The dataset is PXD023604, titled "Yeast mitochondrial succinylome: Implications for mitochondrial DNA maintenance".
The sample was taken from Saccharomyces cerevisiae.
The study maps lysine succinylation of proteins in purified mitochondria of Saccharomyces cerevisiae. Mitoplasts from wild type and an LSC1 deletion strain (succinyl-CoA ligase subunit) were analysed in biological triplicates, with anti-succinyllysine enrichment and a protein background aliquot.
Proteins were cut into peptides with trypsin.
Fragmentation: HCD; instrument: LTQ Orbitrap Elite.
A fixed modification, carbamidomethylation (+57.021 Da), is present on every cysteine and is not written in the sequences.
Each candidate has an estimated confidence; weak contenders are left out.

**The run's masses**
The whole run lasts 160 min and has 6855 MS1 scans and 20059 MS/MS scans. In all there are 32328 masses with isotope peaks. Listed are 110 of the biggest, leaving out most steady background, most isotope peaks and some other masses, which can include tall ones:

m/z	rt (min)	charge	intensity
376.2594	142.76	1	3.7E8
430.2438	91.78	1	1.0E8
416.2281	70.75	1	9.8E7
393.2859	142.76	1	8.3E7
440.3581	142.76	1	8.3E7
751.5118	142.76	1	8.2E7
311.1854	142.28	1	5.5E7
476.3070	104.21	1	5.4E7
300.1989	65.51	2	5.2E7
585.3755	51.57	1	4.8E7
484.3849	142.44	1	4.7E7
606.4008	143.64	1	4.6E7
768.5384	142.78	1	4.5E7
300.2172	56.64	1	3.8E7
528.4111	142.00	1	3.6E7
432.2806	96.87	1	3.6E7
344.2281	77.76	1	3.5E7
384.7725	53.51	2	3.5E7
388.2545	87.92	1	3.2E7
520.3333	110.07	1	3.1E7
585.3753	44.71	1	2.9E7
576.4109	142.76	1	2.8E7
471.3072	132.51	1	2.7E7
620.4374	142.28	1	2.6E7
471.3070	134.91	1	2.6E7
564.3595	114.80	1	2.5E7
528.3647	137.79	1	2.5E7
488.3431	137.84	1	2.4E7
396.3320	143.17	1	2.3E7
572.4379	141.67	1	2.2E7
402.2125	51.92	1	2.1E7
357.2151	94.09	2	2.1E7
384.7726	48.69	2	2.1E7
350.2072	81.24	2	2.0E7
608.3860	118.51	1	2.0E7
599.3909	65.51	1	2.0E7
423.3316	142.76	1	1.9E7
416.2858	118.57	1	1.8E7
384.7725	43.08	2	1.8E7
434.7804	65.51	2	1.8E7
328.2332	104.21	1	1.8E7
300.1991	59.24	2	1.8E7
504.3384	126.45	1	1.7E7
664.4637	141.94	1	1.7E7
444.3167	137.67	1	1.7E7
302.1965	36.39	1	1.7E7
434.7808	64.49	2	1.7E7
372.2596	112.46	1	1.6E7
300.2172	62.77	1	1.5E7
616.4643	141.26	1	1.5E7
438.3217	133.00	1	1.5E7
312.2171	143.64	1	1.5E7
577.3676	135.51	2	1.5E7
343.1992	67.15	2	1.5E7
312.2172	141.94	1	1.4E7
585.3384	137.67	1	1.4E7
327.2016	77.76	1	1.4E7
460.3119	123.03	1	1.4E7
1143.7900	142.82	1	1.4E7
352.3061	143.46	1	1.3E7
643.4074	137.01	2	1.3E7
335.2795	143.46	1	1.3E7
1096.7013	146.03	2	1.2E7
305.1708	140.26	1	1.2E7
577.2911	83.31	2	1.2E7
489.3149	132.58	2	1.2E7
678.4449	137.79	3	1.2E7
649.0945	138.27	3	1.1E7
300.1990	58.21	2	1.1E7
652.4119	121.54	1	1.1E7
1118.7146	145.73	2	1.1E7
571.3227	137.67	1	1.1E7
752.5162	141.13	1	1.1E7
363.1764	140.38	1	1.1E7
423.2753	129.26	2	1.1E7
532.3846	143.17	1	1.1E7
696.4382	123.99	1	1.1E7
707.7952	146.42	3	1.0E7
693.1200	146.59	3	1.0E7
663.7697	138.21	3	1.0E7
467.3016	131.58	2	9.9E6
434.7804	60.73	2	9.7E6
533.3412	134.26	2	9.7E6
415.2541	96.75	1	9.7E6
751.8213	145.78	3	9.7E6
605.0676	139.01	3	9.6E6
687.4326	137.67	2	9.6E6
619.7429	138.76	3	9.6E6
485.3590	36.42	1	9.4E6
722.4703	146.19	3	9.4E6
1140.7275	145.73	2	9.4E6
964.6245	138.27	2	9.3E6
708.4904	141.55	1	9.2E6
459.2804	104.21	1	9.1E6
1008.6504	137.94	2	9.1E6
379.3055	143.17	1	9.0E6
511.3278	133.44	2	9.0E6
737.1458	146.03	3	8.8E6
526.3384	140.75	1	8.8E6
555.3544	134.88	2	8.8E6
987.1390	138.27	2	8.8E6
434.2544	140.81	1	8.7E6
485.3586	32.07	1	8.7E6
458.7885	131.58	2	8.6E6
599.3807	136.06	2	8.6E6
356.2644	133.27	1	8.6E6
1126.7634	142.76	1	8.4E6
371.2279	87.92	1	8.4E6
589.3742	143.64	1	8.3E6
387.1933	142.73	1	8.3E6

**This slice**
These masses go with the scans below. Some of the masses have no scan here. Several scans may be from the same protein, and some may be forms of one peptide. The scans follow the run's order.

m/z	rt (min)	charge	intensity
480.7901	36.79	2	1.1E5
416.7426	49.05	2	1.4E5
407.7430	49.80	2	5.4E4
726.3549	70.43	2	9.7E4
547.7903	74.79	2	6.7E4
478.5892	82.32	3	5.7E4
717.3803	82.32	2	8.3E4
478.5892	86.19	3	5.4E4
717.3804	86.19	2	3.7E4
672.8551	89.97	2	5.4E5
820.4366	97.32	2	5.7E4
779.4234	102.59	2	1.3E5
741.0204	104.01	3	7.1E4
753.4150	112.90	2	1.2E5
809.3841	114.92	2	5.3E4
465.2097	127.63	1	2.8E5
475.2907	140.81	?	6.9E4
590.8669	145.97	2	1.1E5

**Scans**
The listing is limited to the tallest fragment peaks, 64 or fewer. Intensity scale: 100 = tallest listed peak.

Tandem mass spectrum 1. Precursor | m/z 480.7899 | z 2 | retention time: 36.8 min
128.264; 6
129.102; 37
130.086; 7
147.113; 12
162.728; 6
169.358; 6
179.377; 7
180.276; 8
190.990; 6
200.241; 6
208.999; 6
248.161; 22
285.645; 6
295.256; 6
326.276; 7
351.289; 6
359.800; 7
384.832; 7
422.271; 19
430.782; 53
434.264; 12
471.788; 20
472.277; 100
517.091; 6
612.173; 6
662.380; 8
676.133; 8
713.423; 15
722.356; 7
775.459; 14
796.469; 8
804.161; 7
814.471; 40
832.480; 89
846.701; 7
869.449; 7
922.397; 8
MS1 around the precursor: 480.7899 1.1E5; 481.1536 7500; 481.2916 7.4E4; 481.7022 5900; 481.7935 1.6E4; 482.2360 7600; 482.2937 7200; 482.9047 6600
Marked peaks:
ion	m/z
y1+	147.11
y2+	248.16
y4+	434.26
y5+	662.38
y6+	775.46
y7+	832.48
b6+	713.42
b7+	814.47
y1-H2O+	129.10
y1-NH3+	130.09
precursor-H2O++	471.79
precursor-NH3++	472.28
Sequence: KGIK[Succinyl]SVTK (probable)
Source protein: Serine hydroxymethyltransferase, mitochondrial (SHM1, P37292)

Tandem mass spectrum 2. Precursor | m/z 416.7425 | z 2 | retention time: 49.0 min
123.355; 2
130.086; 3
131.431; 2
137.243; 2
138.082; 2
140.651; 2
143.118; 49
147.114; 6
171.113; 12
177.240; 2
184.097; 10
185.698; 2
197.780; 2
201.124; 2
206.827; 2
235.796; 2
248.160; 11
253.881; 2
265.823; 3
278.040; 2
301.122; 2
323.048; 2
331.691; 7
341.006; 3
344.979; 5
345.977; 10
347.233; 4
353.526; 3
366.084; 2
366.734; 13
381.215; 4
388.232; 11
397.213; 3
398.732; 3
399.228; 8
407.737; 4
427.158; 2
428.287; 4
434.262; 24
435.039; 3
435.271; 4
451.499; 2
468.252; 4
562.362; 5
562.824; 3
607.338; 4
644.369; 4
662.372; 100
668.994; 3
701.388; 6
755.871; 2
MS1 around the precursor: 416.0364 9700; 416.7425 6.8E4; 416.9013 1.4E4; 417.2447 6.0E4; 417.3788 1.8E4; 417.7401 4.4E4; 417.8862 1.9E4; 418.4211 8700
Compared with scan 1, this peptide measures about 128.09 Da lighter. Recurring here: that scan's y1+, y2+, y4+ and y5+.
Marked peaks:
ion	m/z
y1+	147.11
y2+	248.16
y3+	347.23
y4+	434.26
y5+	662.37
y5++	331.69
y6++	388.23
b2+	171.11
b3+	399.23
y1-NH3+	130.09
y5-H2O+	644.37
b3-H2O+	381.22
b4-H2O+	468.25
a2+	143.12
precursor-H2O++	407.74
internal-VT	201.12
Sequence: GIK[Succinyl]SVTK (confident)
Source protein: Serine hydroxymethyltransferase, mitochondrial (SHM1, P37292)

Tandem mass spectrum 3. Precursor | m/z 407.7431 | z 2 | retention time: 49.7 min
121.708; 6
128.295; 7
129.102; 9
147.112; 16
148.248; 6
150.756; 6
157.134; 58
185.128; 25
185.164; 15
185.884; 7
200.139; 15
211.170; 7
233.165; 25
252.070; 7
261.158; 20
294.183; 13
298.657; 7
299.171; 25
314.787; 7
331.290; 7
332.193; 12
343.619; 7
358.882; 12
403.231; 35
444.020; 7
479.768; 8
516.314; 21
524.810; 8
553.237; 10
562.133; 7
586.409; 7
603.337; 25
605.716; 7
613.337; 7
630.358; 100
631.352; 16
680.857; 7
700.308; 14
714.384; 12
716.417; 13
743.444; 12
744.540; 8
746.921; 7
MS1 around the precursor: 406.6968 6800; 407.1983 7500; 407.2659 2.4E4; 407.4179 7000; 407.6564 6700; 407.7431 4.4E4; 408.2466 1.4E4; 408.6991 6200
Marked peaks:
ion	m/z
y1+	147.11
y2+	261.16
y3+	332.19
y4+	403.23
y5+	516.31
y6+	630.36
y7+	743.44
b2+	185.13
b3+	299.17
y1-H2O+	129.10
y6-NH3+	613.34
a2+	157.13
Sequence: ALNIAANK (confident)
Source protein: Serine hydroxymethyltransferase, mitochondrial (SHM1, P37292)

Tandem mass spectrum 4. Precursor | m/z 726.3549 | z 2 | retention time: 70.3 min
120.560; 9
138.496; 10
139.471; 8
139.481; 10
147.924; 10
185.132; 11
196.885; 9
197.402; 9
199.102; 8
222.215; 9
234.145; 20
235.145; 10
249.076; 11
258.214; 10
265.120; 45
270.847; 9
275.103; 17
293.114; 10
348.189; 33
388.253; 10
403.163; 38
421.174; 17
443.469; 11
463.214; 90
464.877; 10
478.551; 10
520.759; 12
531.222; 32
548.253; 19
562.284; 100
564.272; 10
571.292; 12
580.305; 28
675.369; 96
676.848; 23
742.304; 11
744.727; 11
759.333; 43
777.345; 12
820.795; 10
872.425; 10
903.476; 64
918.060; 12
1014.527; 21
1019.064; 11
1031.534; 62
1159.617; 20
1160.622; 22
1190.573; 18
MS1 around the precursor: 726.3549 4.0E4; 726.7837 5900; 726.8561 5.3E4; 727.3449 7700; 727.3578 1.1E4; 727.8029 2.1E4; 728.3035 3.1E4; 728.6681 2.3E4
Marked peaks:
ion	m/z
y2+	234.15
y3+	348.19
y4+	463.21
y5+	562.28
y6+	675.37
y7+	903.48
y8+	1031.53
y9+	1159.62
y9++	580.31
b2+	293.11
b3+	421.17
b5+	777.35
y8-NH3+	1014.53
y9-H2O++	571.29
b2-H2O+	275.10
b3-H2O+	403.16
b4-H2O+	531.22
b5-H2O+	759.33
b6-H2O+	872.43
a2+	265.12
y9+ isotope	1160.62
Sequence: EYQQK[Succinyl]IVDNSK (confident)
Source protein: Serine hydroxymethyltransferase, mitochondrial (SHM1, P37292)

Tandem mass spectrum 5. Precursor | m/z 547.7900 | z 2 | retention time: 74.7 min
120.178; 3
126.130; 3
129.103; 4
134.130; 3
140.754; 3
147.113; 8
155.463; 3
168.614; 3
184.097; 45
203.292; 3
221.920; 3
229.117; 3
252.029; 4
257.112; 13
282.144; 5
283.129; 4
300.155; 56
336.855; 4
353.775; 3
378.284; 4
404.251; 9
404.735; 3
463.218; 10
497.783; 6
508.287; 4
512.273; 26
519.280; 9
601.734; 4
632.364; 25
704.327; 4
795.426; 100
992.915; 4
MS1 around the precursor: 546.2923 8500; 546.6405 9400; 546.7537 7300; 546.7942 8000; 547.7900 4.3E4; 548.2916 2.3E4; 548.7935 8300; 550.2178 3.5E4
Marked peaks:
ion	m/z
y1+	147.11
y4+	404.25
y5+	519.28
y6+	632.36
y7+	795.43
y8++	512.27
b2+	300.16
b3+	463.22
y1-H2O+	129.10
b2-H2O+	282.14
b2-NH3+	283.13
internal-ID	229.12
Sequence: AK[Succinyl]YIDSAVK (probable)
Source protein: Serine hydroxymethyltransferase, mitochondrial (SHM1, P37292)

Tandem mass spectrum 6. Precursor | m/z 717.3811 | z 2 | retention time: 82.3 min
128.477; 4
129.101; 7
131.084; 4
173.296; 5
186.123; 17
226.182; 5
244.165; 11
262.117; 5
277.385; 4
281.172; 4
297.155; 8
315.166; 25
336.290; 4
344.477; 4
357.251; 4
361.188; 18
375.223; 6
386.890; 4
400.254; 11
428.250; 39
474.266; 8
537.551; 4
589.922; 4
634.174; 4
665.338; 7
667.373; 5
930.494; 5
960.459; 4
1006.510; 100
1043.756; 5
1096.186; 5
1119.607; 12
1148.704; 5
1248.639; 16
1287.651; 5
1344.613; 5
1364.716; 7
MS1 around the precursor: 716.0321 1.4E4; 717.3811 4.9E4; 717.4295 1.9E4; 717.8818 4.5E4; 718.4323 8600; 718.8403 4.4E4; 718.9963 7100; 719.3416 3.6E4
Marked peaks:
ion	m/z
y2+	375.22
y7+	1006.51
y8+	1119.61
y9+	1248.64
b2+	186.12
b3+	315.17
b4+	428.25
b8+	930.49
b10+	1287.65
y1-H2O+	129.10
b3-H2O+	297.16
a4+	400.25
Sequence: GKEIPYELEK[Succinyl]K (confident)
Source protein: Serine hydroxymethyltransferase, mitochondrial (SHM1, P37292)

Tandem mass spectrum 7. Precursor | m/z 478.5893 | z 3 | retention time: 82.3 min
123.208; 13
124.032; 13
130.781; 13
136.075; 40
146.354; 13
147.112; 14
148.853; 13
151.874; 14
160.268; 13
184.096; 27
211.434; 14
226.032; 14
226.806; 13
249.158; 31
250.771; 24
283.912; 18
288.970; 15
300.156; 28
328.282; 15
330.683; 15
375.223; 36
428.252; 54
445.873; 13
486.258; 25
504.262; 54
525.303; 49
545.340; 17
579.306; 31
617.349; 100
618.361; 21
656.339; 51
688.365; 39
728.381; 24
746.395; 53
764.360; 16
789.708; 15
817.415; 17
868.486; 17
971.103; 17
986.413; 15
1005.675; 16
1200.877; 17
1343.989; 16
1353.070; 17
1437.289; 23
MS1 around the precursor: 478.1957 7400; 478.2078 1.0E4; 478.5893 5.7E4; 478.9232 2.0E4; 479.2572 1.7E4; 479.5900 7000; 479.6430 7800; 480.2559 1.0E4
Marked peaks:
ion	m/z
y1+	147.11
y2+	375.22
y3+	504.26
y4+	617.35
y5+	746.40
b4+	428.25
b5+	525.30
b6+	688.37
b7+	817.42
y3-H2O+	486.26
y5-H2O+	728.38
imm Y	136.08
Sequence: GKEIPYELEK[Succinyl]K (likely) or GKEIPYELEKK[Succinyl] (unlikely)
Source protein: Serine hydroxymethyltransferase, mitochondrial (SHM1, P37292)

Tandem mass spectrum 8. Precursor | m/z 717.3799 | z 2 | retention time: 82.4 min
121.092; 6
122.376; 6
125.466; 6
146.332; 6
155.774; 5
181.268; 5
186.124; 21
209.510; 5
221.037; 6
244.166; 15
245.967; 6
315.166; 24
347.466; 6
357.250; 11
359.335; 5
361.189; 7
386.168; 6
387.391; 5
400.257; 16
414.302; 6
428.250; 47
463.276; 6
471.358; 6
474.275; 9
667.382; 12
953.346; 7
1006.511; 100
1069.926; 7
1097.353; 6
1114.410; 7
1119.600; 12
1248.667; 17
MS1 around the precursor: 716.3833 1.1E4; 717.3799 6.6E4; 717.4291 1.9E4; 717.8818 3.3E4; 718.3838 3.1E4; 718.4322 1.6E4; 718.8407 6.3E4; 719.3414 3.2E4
The same precursor as scan 6 and at about the same time. Shared peaks include that scan's b2+, b3+, b4+, y7+ and y8+.
Marked peaks:
ion	m/z
y7+	1006.51
y8+	1119.60
b2+	186.12
b3+	315.17
b4+	428.25
a4+	400.26
Sequence: GKEIPYELEK[Succinyl]K (likely) or GKEIPYELEKK[Succinyl] (unlikely)
Source protein: Serine hydroxymethyltransferase, mitochondrial (SHM1, P37292)

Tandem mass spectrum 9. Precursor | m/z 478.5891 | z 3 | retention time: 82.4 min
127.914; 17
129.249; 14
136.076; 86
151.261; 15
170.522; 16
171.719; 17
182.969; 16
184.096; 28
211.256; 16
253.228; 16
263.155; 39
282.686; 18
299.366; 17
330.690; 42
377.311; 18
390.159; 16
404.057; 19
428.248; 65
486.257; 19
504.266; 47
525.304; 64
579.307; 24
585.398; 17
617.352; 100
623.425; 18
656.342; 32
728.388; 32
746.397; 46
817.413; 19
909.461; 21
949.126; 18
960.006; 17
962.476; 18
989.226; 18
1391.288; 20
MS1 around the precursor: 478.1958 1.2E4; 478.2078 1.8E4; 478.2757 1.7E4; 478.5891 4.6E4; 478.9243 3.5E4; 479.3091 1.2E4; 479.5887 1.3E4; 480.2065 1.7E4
Marked peaks:
ion	m/z
y3+	504.27
y4+	617.35
y5+	746.40
y6+	909.46
b4+	428.25
b5+	525.30
b5++	263.16
b7+	817.41
y3-H2O+	486.26
y5-H2O+	728.39
imm Y	136.08
Sequence: GKEIPYELEKK[Succinyl] (probable) or GKEIPYELEK[Succinyl]K (unlikely)
Source protein: Serine hydroxymethyltransferase, mitochondrial (SHM1, P37292)

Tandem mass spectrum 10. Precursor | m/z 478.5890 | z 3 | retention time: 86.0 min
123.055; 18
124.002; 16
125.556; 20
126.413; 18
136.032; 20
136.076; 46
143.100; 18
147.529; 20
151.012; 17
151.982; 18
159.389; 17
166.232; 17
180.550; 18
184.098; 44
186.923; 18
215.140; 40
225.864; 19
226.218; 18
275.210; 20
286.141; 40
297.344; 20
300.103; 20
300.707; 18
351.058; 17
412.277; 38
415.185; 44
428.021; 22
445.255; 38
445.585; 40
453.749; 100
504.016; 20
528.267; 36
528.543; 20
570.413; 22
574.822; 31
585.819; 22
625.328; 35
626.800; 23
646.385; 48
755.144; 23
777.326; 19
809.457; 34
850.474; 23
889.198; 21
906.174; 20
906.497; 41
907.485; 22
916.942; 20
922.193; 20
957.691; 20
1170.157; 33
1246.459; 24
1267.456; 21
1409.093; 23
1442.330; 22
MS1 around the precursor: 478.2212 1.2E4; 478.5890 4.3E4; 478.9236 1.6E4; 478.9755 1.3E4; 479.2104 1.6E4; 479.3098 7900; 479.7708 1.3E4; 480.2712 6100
Marked peaks:
ion	m/z
y2+	275.21
y5+	646.39
y6+	809.46
y7+	906.50
y7++	453.75
y9++	574.82
b2+	286.14
b3+	415.19
b4+	528.27
b5+	625.33
imm Y	136.08
Sequence: GK[Succinyl]EIPYELEKK (confident)
Source protein: Serine hydroxymethyltransferase, mitochondrial (SHM1, P37292)

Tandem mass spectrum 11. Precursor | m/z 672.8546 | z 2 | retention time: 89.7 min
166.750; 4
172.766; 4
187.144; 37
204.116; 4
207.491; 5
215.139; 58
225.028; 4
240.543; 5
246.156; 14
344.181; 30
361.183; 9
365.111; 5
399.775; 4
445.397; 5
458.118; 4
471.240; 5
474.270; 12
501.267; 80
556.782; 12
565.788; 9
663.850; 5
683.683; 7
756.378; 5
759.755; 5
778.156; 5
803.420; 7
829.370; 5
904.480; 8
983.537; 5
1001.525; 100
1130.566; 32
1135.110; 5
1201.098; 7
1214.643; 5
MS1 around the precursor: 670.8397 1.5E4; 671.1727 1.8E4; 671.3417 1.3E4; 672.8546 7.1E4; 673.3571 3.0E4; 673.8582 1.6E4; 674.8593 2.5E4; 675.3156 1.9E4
Marked peaks:
ion	m/z
y2+	246.16
y3+	361.18
y4+	474.27
y6+	803.42
y7+	904.48
y8+	1001.53
y8++	501.27
y9+	1130.57
y9++	565.79
b2+	215.14
b3+	344.18
y9-H2O++	556.78
a2+	187.14
precursor-H2O++	663.85
internal-PTTK[Succinyl]LD	756.38
Sequence: TLEPTTK[Succinyl]LDAR (confident)
Source protein: Serine hydroxymethyltransferase, mitochondrial (SHM1, P37292)

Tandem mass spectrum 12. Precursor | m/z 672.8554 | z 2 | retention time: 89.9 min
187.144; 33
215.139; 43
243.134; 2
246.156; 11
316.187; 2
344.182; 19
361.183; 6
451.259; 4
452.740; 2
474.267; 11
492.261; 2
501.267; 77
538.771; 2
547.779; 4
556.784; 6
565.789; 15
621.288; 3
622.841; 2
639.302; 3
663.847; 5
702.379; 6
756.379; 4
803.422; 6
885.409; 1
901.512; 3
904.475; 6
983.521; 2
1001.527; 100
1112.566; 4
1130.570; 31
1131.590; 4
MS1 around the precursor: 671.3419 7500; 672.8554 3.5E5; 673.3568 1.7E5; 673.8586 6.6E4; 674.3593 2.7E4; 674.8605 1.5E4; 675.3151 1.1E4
The same precursor as scan 11 and at about the same time. Shared peaks include scan 11's y3+, y4+, y6+, y7+, y8+, y8++, y9+ and y9++.
Marked peaks:
ion	m/z
y2+	246.16
y3+	361.18
y4+	474.27
y5+	702.38
y6+	803.42
y7+	904.48
y7++	452.74
y8+	1001.53
y8++	501.27
y9+	1130.57
y9++	565.79
b2+	215.14
b3+	344.18
y8-H2O+	983.52
y8-H2O++	492.26
y9-H2O+	1112.57
y9-H2O++	556.78
a2+	187.14
a3+	316.19
precursor-H2O++	663.85
internal-LE	243.13
internal-PTTK[Succinyl]LD	756.38
Sequence: TLEPTTK[Succinyl]LDAR (confident)
Source protein: Serine hydroxymethyltransferase, mitochondrial (SHM1, P37292)

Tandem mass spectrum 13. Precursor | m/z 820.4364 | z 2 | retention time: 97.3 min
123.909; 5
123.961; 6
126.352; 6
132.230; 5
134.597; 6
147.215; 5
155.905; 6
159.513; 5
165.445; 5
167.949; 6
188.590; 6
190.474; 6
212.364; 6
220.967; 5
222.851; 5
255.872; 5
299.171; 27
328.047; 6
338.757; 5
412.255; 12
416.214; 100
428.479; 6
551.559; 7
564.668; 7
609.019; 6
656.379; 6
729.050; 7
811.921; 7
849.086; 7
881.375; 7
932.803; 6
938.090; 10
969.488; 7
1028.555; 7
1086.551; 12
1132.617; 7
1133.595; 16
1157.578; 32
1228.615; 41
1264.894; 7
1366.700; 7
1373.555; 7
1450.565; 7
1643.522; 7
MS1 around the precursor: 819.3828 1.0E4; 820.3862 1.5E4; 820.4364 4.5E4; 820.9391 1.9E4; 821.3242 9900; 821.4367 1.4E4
Marked peaks:
ion	m/z
y4+	416.21
y9+	1086.55
y10+	1157.58
y11+	1228.62
b3+	299.17
b4+	412.26
precursor-NH3++	811.92
Sequence: ALNIAANK[Succinyl]NTIPGDK (possible)
Source protein: Serine hydroxymethyltransferase, mitochondrial (SHM1, P37292), if the peptide is right

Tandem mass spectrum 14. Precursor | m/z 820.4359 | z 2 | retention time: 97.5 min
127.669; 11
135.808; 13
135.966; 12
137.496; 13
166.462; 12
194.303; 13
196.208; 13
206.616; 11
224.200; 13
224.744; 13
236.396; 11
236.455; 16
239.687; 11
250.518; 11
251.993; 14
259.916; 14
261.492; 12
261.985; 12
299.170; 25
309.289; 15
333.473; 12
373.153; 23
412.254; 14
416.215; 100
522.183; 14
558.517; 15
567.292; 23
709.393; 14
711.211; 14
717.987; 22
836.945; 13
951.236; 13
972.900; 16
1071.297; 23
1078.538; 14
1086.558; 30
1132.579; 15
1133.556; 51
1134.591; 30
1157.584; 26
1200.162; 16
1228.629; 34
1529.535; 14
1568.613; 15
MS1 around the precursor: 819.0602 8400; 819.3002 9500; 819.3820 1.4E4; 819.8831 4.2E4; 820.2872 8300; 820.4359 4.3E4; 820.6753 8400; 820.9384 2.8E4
Marked peaks:
ion	m/z
y4+	416.22
y9+	1086.56
y10+	1157.58
y11+	1228.63
b3+	299.17
b4+	412.25
Sequence: ALNIAANK[Succinyl]NTIPGDK (possible)
Source protein: Serine hydroxymethyltransferase, mitochondrial (SHM1, P37292), if the peptide is right

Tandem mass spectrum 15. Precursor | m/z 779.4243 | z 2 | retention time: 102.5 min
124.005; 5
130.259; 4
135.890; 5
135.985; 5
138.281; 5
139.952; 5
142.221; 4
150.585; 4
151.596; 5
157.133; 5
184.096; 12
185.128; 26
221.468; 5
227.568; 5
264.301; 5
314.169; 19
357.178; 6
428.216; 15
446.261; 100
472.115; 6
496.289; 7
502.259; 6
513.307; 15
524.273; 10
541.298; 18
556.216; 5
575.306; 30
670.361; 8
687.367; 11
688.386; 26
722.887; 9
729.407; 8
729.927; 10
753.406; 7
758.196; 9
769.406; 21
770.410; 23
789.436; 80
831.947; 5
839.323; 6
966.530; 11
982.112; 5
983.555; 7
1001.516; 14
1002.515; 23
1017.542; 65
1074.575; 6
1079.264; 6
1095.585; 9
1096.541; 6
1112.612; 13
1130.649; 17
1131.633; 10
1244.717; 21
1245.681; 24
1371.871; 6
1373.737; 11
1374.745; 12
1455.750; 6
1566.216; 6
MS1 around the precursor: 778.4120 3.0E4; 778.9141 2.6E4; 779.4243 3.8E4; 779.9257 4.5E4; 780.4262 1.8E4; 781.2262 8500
Marked peaks:
ion	m/z
y4+	446.26
y5+	575.31
y6+	688.39
y7+	789.44
y8+	1017.54
y9+	1130.65
y11+	1373.74
y11++	687.37
y12++	722.89
b2+	185.13
b3+	314.17
b4+	428.22
b5+	541.30
b6+	769.41
b8+	983.56
y9-H2O+	1112.61
b5-NH3+	524.27
b8-NH3+	966.53
a2+	157.13
a5+	513.31
precursor-H2O++	770.41
internal-ENL	357.18
y11+ isotope	1374.75
Sequence: LAENLK[Succinyl]TLEPTTK (confident)
Source protein: Serine hydroxymethyltransferase, mitochondrial (SHM1, P37292)

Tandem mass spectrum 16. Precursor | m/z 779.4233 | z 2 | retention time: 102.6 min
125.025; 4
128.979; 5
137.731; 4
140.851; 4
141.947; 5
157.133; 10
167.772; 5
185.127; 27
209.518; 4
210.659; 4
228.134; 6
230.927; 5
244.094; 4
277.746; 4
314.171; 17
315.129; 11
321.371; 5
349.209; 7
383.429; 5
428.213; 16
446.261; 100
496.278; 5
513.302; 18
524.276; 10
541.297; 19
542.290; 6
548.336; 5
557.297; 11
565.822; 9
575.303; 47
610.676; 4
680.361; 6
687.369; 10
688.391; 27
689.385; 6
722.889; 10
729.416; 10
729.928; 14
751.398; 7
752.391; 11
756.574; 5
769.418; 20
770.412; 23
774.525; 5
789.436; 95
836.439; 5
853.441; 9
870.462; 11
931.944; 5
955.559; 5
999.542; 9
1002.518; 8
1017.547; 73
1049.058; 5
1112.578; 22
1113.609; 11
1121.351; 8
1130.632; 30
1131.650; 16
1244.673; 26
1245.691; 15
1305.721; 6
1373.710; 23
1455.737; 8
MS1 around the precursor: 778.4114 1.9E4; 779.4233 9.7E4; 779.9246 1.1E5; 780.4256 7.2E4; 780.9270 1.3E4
The same precursor as scan 15 and at about the same time. The peaks in common include that scan's y5+, y6+, y7+, y8+, y9+, y11+, y11++ and y12++.
Marked peaks:
ion	m/z
y3+	349.21
y4+	446.26
y5+	575.30
y6+	688.39
y7+	789.44
y8+	1017.55
y9+	1130.63
y9++	565.82
y10+	1244.67
y11+	1373.71
y11++	687.37
y12++	722.89
b2+	185.13
b3+	314.17
b4+	428.21
b5+	541.30
b6+	769.42
b7+	870.46
b9+	1112.58
y5-H2O+	557.30
y8-H2O+	999.54
y9-NH3+	1113.61
b5-NH3+	524.28
b6-H2O+	751.40
b6-NH3+	752.39
b7-NH3+	853.44
a2+	157.13
a5+	513.30
precursor-H2O++	770.41
internal-NL	228.13
internal-EN	244.09
internal-AEN	315.13
Sequence: LAENLK[Succinyl]TLEPTTK (confident)
Source protein: Serine hydroxymethyltransferase, mitochondrial (SHM1, P37292)

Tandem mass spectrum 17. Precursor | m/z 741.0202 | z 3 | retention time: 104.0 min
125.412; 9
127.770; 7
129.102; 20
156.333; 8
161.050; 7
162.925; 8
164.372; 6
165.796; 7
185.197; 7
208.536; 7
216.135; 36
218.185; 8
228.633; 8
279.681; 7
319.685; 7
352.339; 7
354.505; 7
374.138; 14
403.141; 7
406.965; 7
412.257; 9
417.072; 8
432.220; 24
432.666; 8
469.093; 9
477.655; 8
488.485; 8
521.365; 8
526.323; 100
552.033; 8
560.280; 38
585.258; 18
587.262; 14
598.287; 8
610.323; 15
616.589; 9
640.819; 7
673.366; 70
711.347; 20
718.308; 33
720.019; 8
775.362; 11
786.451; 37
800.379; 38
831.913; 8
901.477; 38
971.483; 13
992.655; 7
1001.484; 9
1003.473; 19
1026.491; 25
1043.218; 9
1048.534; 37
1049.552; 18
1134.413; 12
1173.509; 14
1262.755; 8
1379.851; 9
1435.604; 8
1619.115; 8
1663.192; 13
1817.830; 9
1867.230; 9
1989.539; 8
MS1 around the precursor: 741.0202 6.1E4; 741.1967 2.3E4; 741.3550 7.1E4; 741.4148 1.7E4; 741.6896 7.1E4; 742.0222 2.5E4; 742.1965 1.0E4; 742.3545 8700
Marked peaks:
ion	m/z
y3+	432.22
y4+	560.28
y5+	673.37
y6+	786.45
y7+	901.48
y8+	1048.53
y9++	598.29
y11++	711.35
y17++	1003.47
b2+	216.14
b4+	412.26
b8+	800.38
b10+	1026.49
b11+	1173.51
b11++	587.26
b13+	1435.60
b13++	718.31
b6-H2O+	610.32
internal-PEM[Oxidation]	374.14
Sequence: SKPVSEGDPEM[Oxidation]FDILQQER (confident)
Source protein: Serine hydroxymethyltransferase, mitochondrial (SHM1, P37292)

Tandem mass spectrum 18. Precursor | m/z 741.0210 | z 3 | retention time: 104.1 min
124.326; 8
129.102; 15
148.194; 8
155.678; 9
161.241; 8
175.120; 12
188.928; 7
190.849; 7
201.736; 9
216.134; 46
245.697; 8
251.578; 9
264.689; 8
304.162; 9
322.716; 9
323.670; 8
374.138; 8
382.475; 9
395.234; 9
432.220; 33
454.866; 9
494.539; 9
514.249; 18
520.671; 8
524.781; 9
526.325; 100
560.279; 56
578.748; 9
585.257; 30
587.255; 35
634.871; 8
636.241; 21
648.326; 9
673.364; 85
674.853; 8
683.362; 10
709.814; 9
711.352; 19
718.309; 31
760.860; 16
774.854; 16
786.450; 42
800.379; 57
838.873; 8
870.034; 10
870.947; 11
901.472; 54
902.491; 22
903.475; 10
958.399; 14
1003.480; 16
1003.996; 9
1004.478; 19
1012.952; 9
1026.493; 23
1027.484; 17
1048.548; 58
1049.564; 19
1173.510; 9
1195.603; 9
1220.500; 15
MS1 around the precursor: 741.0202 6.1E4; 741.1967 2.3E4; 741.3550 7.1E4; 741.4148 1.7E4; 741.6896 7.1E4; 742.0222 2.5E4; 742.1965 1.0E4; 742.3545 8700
The same precursor as scan 17 and at about the same time. Recurring here: scan 17's y3+, y4+, y5+, y6+, y7+, y8+, y11++ and y17++.
Marked peaks:
ion	m/z
y1+	175.12
y2+	304.16
y3+	432.22
y4+	560.28
y5+	673.36
y6+	786.45
y7+	901.47
y8+	1048.55
y8++	524.78
y11++	711.35
y17++	1003.48
b2+	216.13
b8+	800.38
b10+	1026.49
b11+	1173.51
b11++	587.26
b13++	718.31
b14++	774.85
b4-NH3+	395.23
b11-NH3++	578.75
internal-PEM[Oxidation]	374.14
internal-PVSEGD	585.26
Sequence: SKPVSEGDPEM[Oxidation]FDILQQER (confident)
Source protein: Serine hydroxymethyltransferase, mitochondrial (SHM1, P37292)

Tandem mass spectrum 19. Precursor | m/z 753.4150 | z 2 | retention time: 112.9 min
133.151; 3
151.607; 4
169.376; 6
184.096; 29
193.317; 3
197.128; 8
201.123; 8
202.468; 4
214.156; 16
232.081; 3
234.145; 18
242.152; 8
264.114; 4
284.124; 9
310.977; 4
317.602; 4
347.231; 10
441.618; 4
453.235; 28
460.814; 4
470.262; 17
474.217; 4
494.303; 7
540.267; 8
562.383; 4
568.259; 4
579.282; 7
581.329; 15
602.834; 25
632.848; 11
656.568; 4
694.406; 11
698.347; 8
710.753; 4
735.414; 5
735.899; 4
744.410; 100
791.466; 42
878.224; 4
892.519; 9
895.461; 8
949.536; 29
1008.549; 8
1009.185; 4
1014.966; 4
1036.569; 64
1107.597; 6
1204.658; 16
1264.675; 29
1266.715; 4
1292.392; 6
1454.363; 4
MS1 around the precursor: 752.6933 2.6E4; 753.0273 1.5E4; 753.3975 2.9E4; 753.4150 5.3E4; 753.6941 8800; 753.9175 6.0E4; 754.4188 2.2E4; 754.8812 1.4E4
Marked peaks:
ion	m/z
y2+	234.15
y3+	347.23
y4+	494.30
y5+	581.33
y6+	694.41
y7+	791.47
y8+	892.52
y9+	949.54
y10+	1036.57
y11+	1264.68
y11++	632.85
b2+	242.15
b3+	470.26
b3-NH3+	453.24
b4-NH3+	540.27
b6-NH3+	698.35
a2+	214.16
precursor-H2O++	744.41
internal-IS	201.12
internal-K[Succinyl]SGT	474.22
Sequence: QLK[Succinyl]SGTPISFISK (probable)
Source protein: Serine hydroxymethyltransferase, mitochondrial (SHM1, P37292)

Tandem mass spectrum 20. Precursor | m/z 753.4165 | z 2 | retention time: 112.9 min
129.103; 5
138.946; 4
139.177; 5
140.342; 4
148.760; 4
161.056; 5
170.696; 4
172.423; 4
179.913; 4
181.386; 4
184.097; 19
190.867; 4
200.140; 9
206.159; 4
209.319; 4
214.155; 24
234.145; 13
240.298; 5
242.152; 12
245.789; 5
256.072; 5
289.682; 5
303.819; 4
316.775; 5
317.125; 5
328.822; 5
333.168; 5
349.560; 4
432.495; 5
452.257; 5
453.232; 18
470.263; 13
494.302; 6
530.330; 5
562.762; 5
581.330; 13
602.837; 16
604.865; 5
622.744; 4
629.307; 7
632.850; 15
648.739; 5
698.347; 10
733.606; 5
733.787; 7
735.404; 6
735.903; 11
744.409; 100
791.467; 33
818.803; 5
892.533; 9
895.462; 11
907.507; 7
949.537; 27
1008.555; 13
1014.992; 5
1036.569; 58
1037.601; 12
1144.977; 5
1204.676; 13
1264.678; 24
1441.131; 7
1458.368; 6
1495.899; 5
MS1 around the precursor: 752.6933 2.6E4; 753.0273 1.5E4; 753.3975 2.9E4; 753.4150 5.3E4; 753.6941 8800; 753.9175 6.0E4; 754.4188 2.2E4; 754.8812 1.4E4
The same precursor as scan 19 and at about the same time. Recurring here: that scan's y2+, y4+, y5+, y7+, y9+, y10+, y11+ and y11++.
Marked peaks:
ion	m/z
y2+	234.15
y4+	494.30
y5+	581.33
y7+	791.47
y9+	949.54
y10+	1036.57
y11+	1264.68
y11++	632.85
b2+	242.15
b3+	470.26
y1-H2O+	129.10
b3-NH3+	453.23
a2+	214.16
precursor-H2O++	744.41
Sequence: QLK[Succinyl]SGTPISFISK (probable)
Source protein: Serine hydroxymethyltransferase, mitochondrial (SHM1, P37292)

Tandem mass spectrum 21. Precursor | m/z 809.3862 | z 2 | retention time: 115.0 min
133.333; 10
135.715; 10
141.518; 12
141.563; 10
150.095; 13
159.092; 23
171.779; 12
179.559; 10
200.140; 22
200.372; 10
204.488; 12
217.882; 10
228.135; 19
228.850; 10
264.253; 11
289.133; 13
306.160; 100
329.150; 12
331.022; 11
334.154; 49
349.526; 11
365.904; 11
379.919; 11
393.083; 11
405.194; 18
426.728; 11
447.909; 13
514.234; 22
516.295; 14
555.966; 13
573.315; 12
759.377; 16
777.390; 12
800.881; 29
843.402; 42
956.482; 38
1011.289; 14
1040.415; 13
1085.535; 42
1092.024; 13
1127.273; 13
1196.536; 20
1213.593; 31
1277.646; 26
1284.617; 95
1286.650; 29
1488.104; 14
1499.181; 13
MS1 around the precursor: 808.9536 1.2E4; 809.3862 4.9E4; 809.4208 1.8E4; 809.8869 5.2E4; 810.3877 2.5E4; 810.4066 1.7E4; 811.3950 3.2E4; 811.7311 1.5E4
Marked peaks:
ion	m/z
y4+	514.23
y6+	843.40
y7+	956.48
y8+	1085.54
y9+	1213.59
y10+	1284.62
b2+	334.15
b3+	405.19
y9-NH3+	1196.54
a2+	306.16
precursor-CH4SO++	777.39
precursor-NH3++	800.88
internal-AQE	329.15
imm W	159.09
Sequence: WFAQELTK[Succinyl]M[Oxidation]GYK (probable) or WFAQELTKM[Oxidation]GYK[Succinyl] (unlikely)
Source protein: Serine hydroxymethyltransferase, mitochondrial (SHM1, P37292)

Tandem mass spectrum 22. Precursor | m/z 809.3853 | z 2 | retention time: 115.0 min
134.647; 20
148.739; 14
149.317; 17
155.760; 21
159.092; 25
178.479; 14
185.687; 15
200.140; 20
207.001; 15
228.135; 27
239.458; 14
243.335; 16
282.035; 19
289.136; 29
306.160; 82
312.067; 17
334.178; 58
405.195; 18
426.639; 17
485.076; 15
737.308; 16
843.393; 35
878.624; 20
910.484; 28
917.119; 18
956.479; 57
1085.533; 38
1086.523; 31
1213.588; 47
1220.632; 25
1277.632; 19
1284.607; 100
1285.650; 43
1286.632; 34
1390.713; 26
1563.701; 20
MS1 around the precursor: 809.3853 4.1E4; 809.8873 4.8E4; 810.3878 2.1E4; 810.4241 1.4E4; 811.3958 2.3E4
The same precursor as scan 21 and at about the same time. A modification may sit on another residue here, which would move the fragments between the two sites. Shared peaks include scan 21's b3+, y6+, y7+, y8+, y9+ and y10+.
Marked peaks:
ion	m/z
y6+	843.39
y7+	956.48
y8+	1085.53
y9+	1213.59
y10+	1284.61
b3+	405.20
a2+	306.16
imm W	159.09
Sequence: WFAQELTKM[Oxidation]GYK[Succinyl] (possible) or WFAQELTK[Succinyl]M[Oxidation]GYK (unlikely)
Source protein: Serine hydroxymethyltransferase, mitochondrial (SHM1, P37292)

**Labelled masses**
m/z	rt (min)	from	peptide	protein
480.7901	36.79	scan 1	KGIK[Succinyl]SVTK	SHM1
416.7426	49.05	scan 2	GIK[Succinyl]SVTK	SHM1
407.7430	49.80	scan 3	ALNIAANK	SHM1
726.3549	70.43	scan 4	EYQQK[Succinyl]IVDNSK	SHM1
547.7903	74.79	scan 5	AK[Succinyl]YIDSAVK	SHM1
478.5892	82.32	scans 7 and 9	GKEIPYELEKK[Succinyl] (site uncertain)	SHM1
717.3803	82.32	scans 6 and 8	GKEIPYELEK[Succinyl]K	SHM1
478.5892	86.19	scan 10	GK[Succinyl]EIPYELEKK	SHM1
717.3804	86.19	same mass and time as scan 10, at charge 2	GK[Succinyl]EIPYELEKK	SHM1
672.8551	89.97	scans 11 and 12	TLEPTTK[Succinyl]LDAR	SHM1
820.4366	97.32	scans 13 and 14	ALNIAANK[Succinyl]NTIPGDK (only a guess)	SHM1, if the peptide is right
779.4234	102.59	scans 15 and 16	LAENLK[Succinyl]TLEPTTK	SHM1
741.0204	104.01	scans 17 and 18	SKPVSEGDPEM[Oxidation]FDILQQER	SHM1
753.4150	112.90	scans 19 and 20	QLK[Succinyl]SGTPISFISK	SHM1
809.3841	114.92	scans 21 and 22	WFAQELTK[Succinyl]M[Oxidation]GYK (site uncertain)	SHM1
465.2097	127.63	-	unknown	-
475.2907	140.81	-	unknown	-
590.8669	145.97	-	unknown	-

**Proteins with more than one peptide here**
- Scans 1, 2, 3, 4, 5, 6, 7, 8, 9, 10, 11, 12, 15, 16, 17, 18, 19, 20, 21 and 22: 11 peptides of Serine hydroxymethyltransferase, mitochondrial (SHM1, P37292). These scans cover residues 30-48, 161-173, 279-286, 288-298, 333-355, 386-393 and 429-454 of its 490 residues. Scans 13 and 14 may belong here too.